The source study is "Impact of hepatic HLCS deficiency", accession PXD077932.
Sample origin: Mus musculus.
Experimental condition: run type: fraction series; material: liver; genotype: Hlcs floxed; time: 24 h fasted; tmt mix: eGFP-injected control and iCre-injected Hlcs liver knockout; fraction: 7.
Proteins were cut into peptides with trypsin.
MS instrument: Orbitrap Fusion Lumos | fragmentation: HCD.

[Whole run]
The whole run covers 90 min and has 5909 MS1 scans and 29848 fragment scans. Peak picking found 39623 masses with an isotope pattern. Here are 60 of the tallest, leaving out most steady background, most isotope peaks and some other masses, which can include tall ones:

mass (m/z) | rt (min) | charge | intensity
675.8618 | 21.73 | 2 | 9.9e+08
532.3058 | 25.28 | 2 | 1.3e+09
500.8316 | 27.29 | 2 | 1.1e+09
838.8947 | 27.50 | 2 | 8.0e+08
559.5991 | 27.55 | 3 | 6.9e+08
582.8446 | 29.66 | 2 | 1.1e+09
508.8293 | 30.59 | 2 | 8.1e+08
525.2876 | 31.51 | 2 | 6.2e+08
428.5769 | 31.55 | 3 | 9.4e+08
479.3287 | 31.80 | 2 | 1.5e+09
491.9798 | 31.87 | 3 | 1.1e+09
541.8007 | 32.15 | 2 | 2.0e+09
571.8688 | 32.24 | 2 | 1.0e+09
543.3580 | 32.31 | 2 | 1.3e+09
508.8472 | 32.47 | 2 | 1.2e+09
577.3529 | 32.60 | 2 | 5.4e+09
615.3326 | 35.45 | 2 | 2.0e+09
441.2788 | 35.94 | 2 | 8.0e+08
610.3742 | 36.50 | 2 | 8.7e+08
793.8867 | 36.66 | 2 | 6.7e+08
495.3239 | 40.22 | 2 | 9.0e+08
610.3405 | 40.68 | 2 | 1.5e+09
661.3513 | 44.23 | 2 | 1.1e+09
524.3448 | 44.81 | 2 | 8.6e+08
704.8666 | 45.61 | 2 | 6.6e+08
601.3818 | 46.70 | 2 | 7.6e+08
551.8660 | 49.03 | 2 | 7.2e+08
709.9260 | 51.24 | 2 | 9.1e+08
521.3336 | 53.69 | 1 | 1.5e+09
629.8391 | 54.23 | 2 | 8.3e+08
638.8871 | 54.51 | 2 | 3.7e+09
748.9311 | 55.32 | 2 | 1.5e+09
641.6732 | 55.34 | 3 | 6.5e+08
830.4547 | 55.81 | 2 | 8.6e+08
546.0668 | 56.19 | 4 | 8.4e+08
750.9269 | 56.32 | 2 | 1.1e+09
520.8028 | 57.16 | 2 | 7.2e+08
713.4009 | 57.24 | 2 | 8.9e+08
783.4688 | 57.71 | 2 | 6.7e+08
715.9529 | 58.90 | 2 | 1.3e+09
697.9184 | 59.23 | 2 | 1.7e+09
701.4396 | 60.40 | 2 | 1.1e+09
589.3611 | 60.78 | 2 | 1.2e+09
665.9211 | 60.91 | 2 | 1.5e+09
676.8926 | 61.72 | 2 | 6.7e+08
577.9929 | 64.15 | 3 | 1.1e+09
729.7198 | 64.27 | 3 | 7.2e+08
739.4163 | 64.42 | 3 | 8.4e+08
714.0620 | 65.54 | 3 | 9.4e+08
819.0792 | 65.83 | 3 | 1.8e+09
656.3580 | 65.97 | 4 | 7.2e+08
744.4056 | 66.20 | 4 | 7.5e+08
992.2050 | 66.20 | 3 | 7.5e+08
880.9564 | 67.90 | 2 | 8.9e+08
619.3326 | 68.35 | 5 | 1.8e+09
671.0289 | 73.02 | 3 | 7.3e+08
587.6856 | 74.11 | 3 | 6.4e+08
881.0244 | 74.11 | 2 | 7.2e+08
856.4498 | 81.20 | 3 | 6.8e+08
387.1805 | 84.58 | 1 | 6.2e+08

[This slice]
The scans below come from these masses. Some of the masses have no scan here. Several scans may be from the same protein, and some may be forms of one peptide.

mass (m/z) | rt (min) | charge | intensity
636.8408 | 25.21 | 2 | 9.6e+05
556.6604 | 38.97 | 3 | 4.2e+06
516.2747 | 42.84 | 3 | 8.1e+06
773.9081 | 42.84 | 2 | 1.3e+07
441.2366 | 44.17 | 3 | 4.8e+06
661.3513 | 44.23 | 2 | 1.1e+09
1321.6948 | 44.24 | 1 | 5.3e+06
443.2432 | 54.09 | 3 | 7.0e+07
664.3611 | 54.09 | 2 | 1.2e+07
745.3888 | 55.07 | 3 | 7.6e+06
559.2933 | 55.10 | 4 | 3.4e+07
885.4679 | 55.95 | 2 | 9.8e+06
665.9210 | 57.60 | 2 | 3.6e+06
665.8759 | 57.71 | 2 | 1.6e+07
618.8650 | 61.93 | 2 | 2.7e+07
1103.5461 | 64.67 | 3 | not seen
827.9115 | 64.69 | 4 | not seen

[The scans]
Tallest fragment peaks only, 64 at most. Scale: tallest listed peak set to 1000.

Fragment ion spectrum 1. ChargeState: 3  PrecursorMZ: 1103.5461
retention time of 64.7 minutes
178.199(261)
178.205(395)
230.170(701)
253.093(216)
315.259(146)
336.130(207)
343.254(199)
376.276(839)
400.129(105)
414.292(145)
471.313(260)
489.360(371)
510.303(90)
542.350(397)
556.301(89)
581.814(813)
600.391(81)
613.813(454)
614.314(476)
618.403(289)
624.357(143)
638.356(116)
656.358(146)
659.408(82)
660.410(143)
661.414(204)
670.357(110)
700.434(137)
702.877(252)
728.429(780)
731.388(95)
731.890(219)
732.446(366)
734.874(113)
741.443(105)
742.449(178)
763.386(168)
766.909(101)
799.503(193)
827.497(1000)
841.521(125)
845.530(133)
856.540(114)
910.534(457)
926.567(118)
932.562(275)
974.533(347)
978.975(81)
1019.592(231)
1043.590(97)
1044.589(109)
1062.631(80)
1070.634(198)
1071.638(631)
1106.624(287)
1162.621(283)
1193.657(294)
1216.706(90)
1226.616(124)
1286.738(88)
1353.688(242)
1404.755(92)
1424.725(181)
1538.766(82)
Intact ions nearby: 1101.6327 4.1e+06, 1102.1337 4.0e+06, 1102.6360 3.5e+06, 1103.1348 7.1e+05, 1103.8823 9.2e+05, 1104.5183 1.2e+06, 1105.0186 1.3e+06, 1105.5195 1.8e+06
Peak assignments: 230.170 = tag ion; 253.093 = int. HD; 315.259 = a1; 343.254 = b1; 376.276 = y1; 400.129 = int. M(ox)HD; 471.313 = b2; 489.360 = y2; 510.303 = y7(2+); 542.350 = b3; 556.301 = b7(2+); 600.391 = y3-H2O; 613.813 = b8(2+); 614.314 = b8(2+) iso1; 618.403 = y3; 670.357 = b9(2+); 700.434 = a4; 728.429 = b4; 732.446 = y4; 734.874 = b10(2+); 763.386 = b11(2+); 799.503 = a5; 827.497 = b5; 845.530 = y5; 910.534 = b6-CH4SO; 932.562 = y6; 974.533 = b6; 1019.592 = y7; 1106.624 = y8; 1162.621 = b8-CH4SO; 1193.657 = y9; 1226.616 = b8; 1353.688 = y10; 1404.755 = b10-CH4SO; 1424.725 = y11; 1538.766 = y12
Candidate peptides:
- (tmt)-LQAWVM(ox)HDIEGASSNAC(cam)SSSSLNELK(tmt), 0.99

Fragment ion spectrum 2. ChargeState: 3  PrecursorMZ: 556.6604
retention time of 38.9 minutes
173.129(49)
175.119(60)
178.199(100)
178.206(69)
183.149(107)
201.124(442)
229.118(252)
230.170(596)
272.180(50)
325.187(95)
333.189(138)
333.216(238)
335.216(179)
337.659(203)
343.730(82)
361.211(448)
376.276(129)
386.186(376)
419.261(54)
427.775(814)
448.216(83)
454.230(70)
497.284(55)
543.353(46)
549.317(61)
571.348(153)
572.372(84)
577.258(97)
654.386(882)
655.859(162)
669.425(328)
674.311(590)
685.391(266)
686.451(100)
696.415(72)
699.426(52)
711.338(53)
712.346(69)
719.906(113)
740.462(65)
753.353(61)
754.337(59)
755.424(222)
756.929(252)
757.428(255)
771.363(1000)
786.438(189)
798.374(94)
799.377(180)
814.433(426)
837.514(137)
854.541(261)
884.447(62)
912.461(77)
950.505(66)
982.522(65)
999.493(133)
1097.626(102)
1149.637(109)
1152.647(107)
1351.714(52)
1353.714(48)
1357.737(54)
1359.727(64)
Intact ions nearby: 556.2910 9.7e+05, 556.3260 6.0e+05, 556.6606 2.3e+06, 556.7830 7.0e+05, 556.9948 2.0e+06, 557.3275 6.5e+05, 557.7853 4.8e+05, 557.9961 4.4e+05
Peak assignments: 230.170 = tag ion; 325.187 = int. PIN; 333.216 = a1; 335.216 = y4-NH3(2+); 343.730 = y4(2+); 361.211 = b1; 376.276 = y1; 419.261 = y6-NH3(2+); 427.775 = y6(2+); 454.230 = int. PINE; 543.353 = a3; 549.317 = y8(2+); 571.348 = b3; 572.372 = y3-NH3; 654.386 = y10(2+); 669.425 = y4-NH3; 685.391 = b4; 686.451 = y4; 740.462 = y5-NH3; 786.438 = a5; 814.433 = b5; 837.514 = y6-NH3; 854.541 = y6; 982.522 = b7; 1097.626 = y8
Candidate peptides:
- (tmt)-MPINEPAPGRK(tmt), 0.99

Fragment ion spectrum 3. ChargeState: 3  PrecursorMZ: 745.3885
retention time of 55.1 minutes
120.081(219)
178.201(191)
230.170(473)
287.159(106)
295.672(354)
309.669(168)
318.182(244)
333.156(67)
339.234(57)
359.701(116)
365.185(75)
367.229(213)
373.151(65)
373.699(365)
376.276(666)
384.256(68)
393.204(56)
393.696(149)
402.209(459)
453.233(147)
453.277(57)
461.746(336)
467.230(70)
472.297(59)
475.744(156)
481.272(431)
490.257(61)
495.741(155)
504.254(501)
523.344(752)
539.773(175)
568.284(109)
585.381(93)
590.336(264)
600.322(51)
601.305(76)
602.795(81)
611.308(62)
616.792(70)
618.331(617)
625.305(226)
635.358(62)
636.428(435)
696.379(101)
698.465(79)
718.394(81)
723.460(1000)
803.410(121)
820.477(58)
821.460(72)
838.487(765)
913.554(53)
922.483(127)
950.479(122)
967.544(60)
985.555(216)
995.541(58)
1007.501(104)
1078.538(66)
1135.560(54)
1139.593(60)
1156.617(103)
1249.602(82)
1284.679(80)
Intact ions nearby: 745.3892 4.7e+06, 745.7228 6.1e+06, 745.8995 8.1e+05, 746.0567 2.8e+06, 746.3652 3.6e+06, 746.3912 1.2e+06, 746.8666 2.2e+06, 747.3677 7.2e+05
Peak assignments: 120.081 = immonium F; 230.170 = tag ion; 309.669 = b3(2+); 333.156 = int. QGF; 339.234 = a1; 365.185 = b4-NH3(2+); 367.229 = b1; 373.699 = b4(2+); 376.276 = y1; 393.204 = b5-H2O(2+); 393.696 = b5-NH3(2+); 402.209 = b5(2+); 453.277 = a2; 467.230 = b6-NH3(2+); 475.744 = b6(2+); 481.272 = b2; 495.741 = b7-NH3(2+); 504.254 = b7(2+); 523.344 = y2; 539.773 = b8(2+); 568.284 = b9(2+); 590.336 = a3; 600.322 = b3-H2O; 601.305 = b3-NH3; 616.792 = b10-NH3(2+); 618.331 = b3; 625.305 = b10(2+); 636.428 = y3; 723.460 = y4; 803.410 = b5; 820.477 = y5-H2O; 821.460 = y5-NH3; 838.487 = y5; 922.483 = a6; 950.479 = b6; 967.544 = y6-H2O; 985.555 = y6; 1007.501 = b7; 1078.538 = b8; 1135.560 = b9; 1139.593 = y8-NH3; 1156.617 = y8; 1249.602 = b10; 1284.679 = y10
Candidate peptides:
- (tmt)-HNHQGFGAGNFN(deam)SLFK(tmt), 0.99

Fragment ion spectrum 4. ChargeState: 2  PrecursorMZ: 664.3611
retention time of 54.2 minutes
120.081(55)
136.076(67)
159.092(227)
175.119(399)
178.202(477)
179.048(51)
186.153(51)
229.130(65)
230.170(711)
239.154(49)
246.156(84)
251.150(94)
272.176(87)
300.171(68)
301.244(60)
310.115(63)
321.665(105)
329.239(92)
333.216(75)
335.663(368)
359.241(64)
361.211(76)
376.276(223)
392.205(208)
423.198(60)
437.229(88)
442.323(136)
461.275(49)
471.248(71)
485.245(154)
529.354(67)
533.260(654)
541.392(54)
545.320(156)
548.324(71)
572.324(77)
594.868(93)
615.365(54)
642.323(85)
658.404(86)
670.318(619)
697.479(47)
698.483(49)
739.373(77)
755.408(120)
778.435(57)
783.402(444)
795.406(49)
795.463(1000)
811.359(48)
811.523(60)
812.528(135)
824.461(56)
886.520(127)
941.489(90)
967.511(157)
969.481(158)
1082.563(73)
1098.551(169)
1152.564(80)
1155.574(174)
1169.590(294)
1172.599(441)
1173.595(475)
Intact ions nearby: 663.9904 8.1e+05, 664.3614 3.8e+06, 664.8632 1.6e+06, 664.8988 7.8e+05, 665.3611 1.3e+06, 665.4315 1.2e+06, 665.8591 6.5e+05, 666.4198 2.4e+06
Peak assignments: 159.092 = immonium W; 175.119 = y1; 229.130 = y2-NH3; 230.170 = tag ion; 246.156 = y2; 251.150 = int. HL; 272.176 = int. LW-CO; 300.171 = int. LW; 310.115 = int. GDH; 333.216 = a1; 335.663 = b4(2+); 359.241 = y3; 361.211 = b1; 392.205 = b5(2+); 423.198 = int. GDHL; 437.229 = int. HLW; 485.245 = b6(2+); 533.260 = b3; 545.320 = y4; 642.323 = a4; 658.404 = y5; 670.318 = b4; 755.408 = a5; 778.435 = y6-NH3; 783.402 = b5; 795.463 = y6; 941.489 = a6; 967.511 = y8; 969.481 = b6; 1082.563 = b7
Candidate peptides:
- (tmt)-MGDHLWIAR, 0.99

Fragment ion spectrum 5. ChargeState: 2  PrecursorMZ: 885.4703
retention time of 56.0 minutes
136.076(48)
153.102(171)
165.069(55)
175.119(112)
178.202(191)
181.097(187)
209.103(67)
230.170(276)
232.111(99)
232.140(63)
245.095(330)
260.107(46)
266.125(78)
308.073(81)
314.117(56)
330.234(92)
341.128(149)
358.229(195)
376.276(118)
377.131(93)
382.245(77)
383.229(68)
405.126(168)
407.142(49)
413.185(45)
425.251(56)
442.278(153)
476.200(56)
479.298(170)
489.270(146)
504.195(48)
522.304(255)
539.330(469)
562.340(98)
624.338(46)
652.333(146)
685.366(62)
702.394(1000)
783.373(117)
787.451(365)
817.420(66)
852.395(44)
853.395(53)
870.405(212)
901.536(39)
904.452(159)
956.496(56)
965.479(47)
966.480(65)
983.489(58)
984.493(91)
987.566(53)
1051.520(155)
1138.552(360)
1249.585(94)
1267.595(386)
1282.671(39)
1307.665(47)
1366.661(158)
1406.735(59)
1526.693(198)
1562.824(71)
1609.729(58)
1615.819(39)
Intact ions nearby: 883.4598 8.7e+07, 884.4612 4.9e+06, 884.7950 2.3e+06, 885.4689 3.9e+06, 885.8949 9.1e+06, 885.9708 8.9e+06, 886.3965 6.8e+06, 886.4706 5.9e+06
Peak assignments: 136.076 = immonium Y; 230.170 = tag ion; 330.234 = a1; 358.229 = b1; 376.276 = y1; 489.270 = b2; 562.340 = y3; 624.338 = a3; 652.333 = b3; 783.373 = b4; 787.451 = y5; 852.395 = b5-H2O; 870.405 = b5; 965.479 = b6-H2O; 983.489 = b6; 987.566 = y7
Candidate peptides:
- (tmt)-QMYMSLPQGEK(tmt), 0.99

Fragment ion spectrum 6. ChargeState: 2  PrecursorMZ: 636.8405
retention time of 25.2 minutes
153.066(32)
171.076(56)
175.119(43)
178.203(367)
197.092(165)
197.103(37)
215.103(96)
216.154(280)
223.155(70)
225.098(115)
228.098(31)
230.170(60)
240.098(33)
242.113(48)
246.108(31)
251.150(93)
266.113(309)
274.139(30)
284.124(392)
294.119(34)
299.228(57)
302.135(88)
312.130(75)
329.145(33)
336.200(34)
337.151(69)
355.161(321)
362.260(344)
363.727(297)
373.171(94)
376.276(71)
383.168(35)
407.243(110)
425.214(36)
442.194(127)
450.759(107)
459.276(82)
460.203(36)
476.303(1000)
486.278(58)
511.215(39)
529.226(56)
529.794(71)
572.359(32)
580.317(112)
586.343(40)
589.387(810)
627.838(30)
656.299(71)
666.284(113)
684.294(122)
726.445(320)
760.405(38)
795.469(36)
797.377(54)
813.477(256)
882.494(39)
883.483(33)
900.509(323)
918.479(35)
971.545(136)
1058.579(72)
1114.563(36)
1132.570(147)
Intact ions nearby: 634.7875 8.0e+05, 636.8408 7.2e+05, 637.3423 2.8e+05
Peak assignments: 197.092 = b2-H2O; 197.103 = int. SH-CO; 215.103 = b2; 225.098 = int. SH; 228.098 = int. SAS-H2O; 230.170 = tag ion; 246.108 = int. SAS; 274.139 = a3; 284.124 = b3-H2O; 294.119 = int. SSH-H2O; 302.135 = b3; 312.130 = int. SSH; 355.161 = b4-H2O; 373.171 = b4; 376.276 = y1; 383.168 = int. ASSH; 407.243 = y5(2+); 442.194 = b5-H2O; 450.759 = y6(2+); 460.203 = b5; 486.278 = y7(2+); 529.226 = b6-H2O; 529.794 = y8(2+); 572.359 = y3-NH3; 580.317 = y9(2+); 589.387 = y3; 627.838 = p-H2O(2+); 656.299 = a7; 666.284 = b7-H2O; 684.294 = b7; 726.445 = y4; 795.469 = y5-H2O; 813.477 = y5; 882.494 = y6-H2O; 883.483 = y6-NH3; 900.509 = y6; 971.545 = y7; 1058.579 = y8
Candidate peptides:
- (ac)-ATSASSHVNK(tmt), 0.99

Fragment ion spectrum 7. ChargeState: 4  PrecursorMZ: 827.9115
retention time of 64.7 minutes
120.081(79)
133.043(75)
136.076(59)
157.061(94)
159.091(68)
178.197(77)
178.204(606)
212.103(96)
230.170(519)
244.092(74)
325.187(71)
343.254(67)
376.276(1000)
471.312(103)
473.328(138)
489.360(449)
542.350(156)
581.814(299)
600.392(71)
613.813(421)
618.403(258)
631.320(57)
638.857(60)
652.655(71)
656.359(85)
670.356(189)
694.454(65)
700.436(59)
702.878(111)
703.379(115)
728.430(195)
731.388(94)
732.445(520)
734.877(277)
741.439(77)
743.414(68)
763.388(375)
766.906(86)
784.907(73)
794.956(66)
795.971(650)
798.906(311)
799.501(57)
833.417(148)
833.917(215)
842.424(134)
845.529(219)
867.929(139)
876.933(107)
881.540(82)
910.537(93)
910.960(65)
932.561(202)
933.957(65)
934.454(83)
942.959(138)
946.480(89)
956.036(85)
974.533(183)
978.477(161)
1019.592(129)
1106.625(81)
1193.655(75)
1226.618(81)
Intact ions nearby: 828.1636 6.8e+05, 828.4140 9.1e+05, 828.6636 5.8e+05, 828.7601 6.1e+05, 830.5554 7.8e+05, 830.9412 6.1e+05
The same neutral mass as scan 1, at another charge and at about the same time. Shared peaks include that scan's y2, y3, y4, y5, y6, y7, y8 and y9.
Peak assignments: 133.043 = immonium C(cam); 159.091 = immonium W; 230.170 = tag ion; 244.092 = int. NE; 343.254 = b1; 376.276 = y1; 471.312 = b2; 489.360 = y2; 542.350 = b3; 600.392 = y3-H2O; 613.813 = b8(2+); 618.403 = y3; 670.356 = b9(2+); 700.436 = a4; 728.430 = b4; 732.445 = y4; 734.877 = b10(2+); 763.388 = b11(2+); 798.906 = b12(2+); 833.417 = b13-H2O(2+); 833.917 = b13-H2O(2+) iso1; 842.424 = b13(2+); 845.529 = y5; 876.933 = b14-H2O(2+); 910.537 = b6-CH4SO; 932.561 = y6; 933.957 = b15-H2O(2+); 934.454 = b15-NH3(2+); 942.959 = b15(2+); 974.533 = b6; 978.477 = b16(2+); 1019.592 = y7; 1106.625 = y8; 1193.655 = y9; 1226.618 = b8
Candidate peptides:
- (tmt)-LQAWVM(ox)HDIEGASSNAC(cam)SSSSLNELK(tmt), 0.99

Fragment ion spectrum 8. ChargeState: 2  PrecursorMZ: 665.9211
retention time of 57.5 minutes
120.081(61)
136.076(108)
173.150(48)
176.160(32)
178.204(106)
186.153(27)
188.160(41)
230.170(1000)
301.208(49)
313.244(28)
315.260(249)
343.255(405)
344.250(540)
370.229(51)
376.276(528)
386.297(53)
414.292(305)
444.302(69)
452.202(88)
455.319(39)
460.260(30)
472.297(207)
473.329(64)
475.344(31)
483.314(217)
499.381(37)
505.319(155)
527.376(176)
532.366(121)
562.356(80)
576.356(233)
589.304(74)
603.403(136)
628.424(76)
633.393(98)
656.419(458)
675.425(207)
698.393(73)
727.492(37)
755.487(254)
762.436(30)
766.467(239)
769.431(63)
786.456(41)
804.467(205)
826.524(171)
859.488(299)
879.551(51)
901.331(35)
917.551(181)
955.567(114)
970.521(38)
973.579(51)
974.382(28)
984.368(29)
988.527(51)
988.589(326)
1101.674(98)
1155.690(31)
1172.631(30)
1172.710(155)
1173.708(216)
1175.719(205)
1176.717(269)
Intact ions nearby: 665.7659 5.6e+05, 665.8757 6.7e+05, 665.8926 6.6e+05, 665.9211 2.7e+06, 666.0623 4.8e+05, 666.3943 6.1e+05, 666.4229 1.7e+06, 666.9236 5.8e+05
Peak assignments: 230.170 = tag ion; 315.260 = a1; 343.255 = b1; 376.276 = y1; 386.297 = a2; 414.292 = b2; 499.381 = a3; 505.319 = y2; 527.376 = b3; 576.356 = y3; 628.424 = a4; 656.419 = b4; 675.425 = y4; 727.492 = a5; 755.487 = b5; 786.456 = y5-H2O; 804.467 = y5; 826.524 = b6; 917.551 = y6; 955.567 = b7; 988.589 = y7
Candidate peptides:
- (tmt)-LALEVAEK(tmt), 0.99

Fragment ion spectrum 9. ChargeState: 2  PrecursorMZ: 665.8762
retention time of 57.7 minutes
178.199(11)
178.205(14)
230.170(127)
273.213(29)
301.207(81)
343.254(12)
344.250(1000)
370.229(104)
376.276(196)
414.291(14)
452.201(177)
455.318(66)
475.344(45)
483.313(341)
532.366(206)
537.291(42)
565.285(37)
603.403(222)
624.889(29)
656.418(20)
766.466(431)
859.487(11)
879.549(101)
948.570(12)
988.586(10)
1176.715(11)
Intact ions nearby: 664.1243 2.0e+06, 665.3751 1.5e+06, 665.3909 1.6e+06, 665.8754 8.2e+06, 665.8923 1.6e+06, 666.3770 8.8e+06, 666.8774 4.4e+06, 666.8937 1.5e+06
Peak assignments: 230.170 = tag ion; 273.213 = a1; 301.207 = b1; 376.276 = y1; 452.201 = b2; 475.344 = y2; 532.366 = y3; 537.291 = a3; 565.285 = b3; 603.403 = y4; 766.466 = y5; 879.549 = y6
Candidate peptides:
- (tmt)-AC(triox)LYAGVK(tmt), 0.90

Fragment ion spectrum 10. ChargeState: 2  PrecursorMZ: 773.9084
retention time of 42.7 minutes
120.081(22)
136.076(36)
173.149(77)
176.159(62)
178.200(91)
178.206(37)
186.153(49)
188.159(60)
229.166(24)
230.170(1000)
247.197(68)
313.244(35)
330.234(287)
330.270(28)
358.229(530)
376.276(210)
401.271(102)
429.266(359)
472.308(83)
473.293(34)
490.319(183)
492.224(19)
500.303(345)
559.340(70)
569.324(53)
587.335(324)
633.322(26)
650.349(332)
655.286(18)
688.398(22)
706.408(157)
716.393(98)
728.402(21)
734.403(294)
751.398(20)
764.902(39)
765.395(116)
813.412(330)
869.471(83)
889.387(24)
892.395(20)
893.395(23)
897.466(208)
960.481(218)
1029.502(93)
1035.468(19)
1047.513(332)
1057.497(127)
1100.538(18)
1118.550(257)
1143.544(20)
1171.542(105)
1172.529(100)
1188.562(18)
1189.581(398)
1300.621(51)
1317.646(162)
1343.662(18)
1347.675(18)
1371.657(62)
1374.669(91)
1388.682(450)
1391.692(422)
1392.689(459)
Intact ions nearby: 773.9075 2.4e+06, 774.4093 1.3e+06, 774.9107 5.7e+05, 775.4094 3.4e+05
Peak assignments: 120.081 = immonium F; 136.076 = immonium Y; 230.170 = tag ion; 330.234 = a1; 358.229 = b1; 376.276 = y1; 401.271 = a2; 429.266 = b2; 472.308 = a3; 473.293 = y2-NH3; 490.319 = y2; 500.303 = b3; 559.340 = a4; 569.324 = b4-H2O; 587.335 = b4; 633.322 = y3-NH3; 650.349 = y3; 706.408 = a5; 716.393 = b5-H2O; 734.403 = b5; 764.902 = p-H2O(2+); 765.395 = p-NH3(2+); 813.412 = y4; 869.471 = a6; 897.466 = b6; 960.481 = y5; 1029.502 = y6-H2O; 1047.513 = y6; 1057.497 = b7; 1100.538 = y7-H2O; 1118.550 = y7; 1143.544 = a8; 1171.542 = b8; 1189.581 = y8
Candidate peptides:
- (tmt)-QAASFYC(cam)NK(tmt), 0.99

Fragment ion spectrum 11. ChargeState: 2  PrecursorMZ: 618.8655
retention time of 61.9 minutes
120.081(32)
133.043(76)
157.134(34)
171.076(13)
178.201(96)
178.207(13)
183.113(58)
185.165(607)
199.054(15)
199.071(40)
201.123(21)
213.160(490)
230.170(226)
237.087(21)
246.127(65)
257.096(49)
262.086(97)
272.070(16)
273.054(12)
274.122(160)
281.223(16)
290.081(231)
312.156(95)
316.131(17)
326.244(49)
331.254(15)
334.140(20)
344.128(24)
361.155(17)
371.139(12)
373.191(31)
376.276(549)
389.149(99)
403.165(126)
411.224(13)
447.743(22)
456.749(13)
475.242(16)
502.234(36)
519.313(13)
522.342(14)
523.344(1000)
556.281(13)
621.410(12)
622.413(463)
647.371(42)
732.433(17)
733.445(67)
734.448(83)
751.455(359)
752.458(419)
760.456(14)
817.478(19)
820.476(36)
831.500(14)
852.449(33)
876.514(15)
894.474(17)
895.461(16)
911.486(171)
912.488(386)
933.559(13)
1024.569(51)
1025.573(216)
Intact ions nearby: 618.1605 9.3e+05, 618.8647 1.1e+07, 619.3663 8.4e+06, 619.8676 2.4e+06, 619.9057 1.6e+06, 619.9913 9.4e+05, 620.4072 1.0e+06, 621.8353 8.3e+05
Peak assignments: 120.081 = immonium F; 133.043 = immonium C(cam); 185.165 = a2; 213.160 = b2; 230.170 = tag ion; 246.127 = int. LC(cam)-CO; 262.086 = int. C(cam)E-CO; 272.070 = int. C(cam)E-H2O; 274.122 = int. LC(cam); 290.081 = int. C(cam)E; 326.244 = b3; 371.139 = int. C(cam)EV-H2O; 373.191 = int. VLC(cam); 376.276 = y1; 389.149 = int. C(cam)EV; 403.165 = int. LC(cam)E; 502.234 = int. VLC(cam)E; 523.344 = y2; 622.413 = y3; 733.445 = y4-H2O; 751.455 = y4; 911.486 = y5; 1024.569 = y6
Candidate peptides:
- LVLC(cam)EVFK(tmt), 0.99

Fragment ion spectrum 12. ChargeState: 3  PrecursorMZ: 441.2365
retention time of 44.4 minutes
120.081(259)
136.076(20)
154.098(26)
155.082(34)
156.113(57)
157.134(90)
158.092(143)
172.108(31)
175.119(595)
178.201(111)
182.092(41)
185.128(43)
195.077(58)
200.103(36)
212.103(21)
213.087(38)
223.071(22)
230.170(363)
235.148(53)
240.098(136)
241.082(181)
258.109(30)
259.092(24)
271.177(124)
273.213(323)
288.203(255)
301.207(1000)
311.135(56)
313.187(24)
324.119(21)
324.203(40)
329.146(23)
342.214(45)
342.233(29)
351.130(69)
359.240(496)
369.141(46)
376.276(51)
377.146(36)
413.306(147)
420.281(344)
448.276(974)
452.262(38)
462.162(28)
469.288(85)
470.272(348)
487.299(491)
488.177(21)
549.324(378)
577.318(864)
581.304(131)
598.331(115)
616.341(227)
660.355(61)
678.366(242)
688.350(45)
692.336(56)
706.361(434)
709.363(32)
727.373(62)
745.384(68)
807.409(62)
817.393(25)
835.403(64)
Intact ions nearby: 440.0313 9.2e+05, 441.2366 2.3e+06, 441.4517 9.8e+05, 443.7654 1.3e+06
Peak assignments: 120.081 = immonium F; 157.134 = int. AL-CO; 158.092 = y1-NH3; 172.108 = int. QA-CO; 175.119 = y1; 185.128 = int. AL; 200.103 = int. QA; 230.170 = tag ion; 240.098 = int. EQ-H2O; 241.082 = int. EE-H2O; 258.109 = int. EQ; 259.092 = int. EE; 271.177 = y2-NH3; 273.213 = a1; 288.203 = y2; 301.207 = b1; 311.135 = int. EQA-H2O; 313.187 = int. QAL; 329.146 = int. EQA; 342.214 = y3-NH3; 359.240 = y3; 420.281 = a2; 448.276 = b2; 469.288 = y4-H2O; 470.272 = y4-NH3; 487.299 = y4; 549.324 = a3; 577.318 = b3; 598.331 = y5-H2O; 616.341 = y5; 678.366 = a4; 688.350 = b4-H2O; 706.361 = b4; 727.373 = y6-H2O; 745.384 = y6; 807.409 = a5; 817.393 = b5-H2O; 835.403 = b5
Candidate peptides:
- (tmt)-AFEEEQALR, 0.99

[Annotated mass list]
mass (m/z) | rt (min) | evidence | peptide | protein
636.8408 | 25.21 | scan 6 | (ac)-ATSASSHVNK(tmt) | a variant or close relative of Glul
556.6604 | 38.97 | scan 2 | (tmt)-MPINEPAPGRK(tmt) | Hpd
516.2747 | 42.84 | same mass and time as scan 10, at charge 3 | (tmt)-QAASFYC(cam)NK(tmt) | Hpd
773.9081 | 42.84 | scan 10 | (tmt)-QAASFYC(cam)NK(tmt) | Hpd
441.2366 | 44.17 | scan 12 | (tmt)-AFEEEQALR | Hpd
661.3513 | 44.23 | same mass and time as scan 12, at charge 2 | (tmt)-AFEEEQALR | Hpd
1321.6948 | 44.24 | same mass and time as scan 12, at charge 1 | (tmt)-AFEEEQALR | Hpd
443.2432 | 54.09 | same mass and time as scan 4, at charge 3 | (tmt)-MGDHLWIAR | Glul
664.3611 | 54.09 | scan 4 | (tmt)-MGDHLWIAR | Glul
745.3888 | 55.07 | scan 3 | (tmt)-HNHQGFGAGNFN(deam)SLFK(tmt) | Hpd
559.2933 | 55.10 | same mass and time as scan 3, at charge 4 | (tmt)-HNHQGFGAGNFN(deam)SLFK(tmt) | Hpd
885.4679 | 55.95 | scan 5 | (tmt)-QMYMSLPQGEK(tmt) | Glul
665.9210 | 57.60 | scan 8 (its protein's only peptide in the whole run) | (tmt)-LALEVAEK(tmt) | Trappc4 (rests on one peptide)
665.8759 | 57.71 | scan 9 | (tmt)-AC(triox)LYAGVK(tmt) | Glul
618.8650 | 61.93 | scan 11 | LVLC(cam)EVFK(tmt) | Glul
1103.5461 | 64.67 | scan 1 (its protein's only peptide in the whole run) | (tmt)-LQAWVM(ox)HDIEGASSNAC(cam)SSSSLNELK(tmt) | Cd38 (rests on one peptide)
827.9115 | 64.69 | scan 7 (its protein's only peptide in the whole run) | (tmt)-LQAWVM(ox)HDIEGASSNAC(cam)SSSSLNELK(tmt) | Cd38 (rests on one peptide)

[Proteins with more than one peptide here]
- Scans 2, 3, 10 and 12: 4 peptides of 4-hydroxyphenylpyruvate dioxygenase (Hpd, P49429). These scans cover residues 31-39, 238-248 and 354-378 of its 393 residues.
- Scans 4, 5, 6, 9 and 11: 5 peptides of Glutamine synthetase (Glul, P15105) or of its close relatives.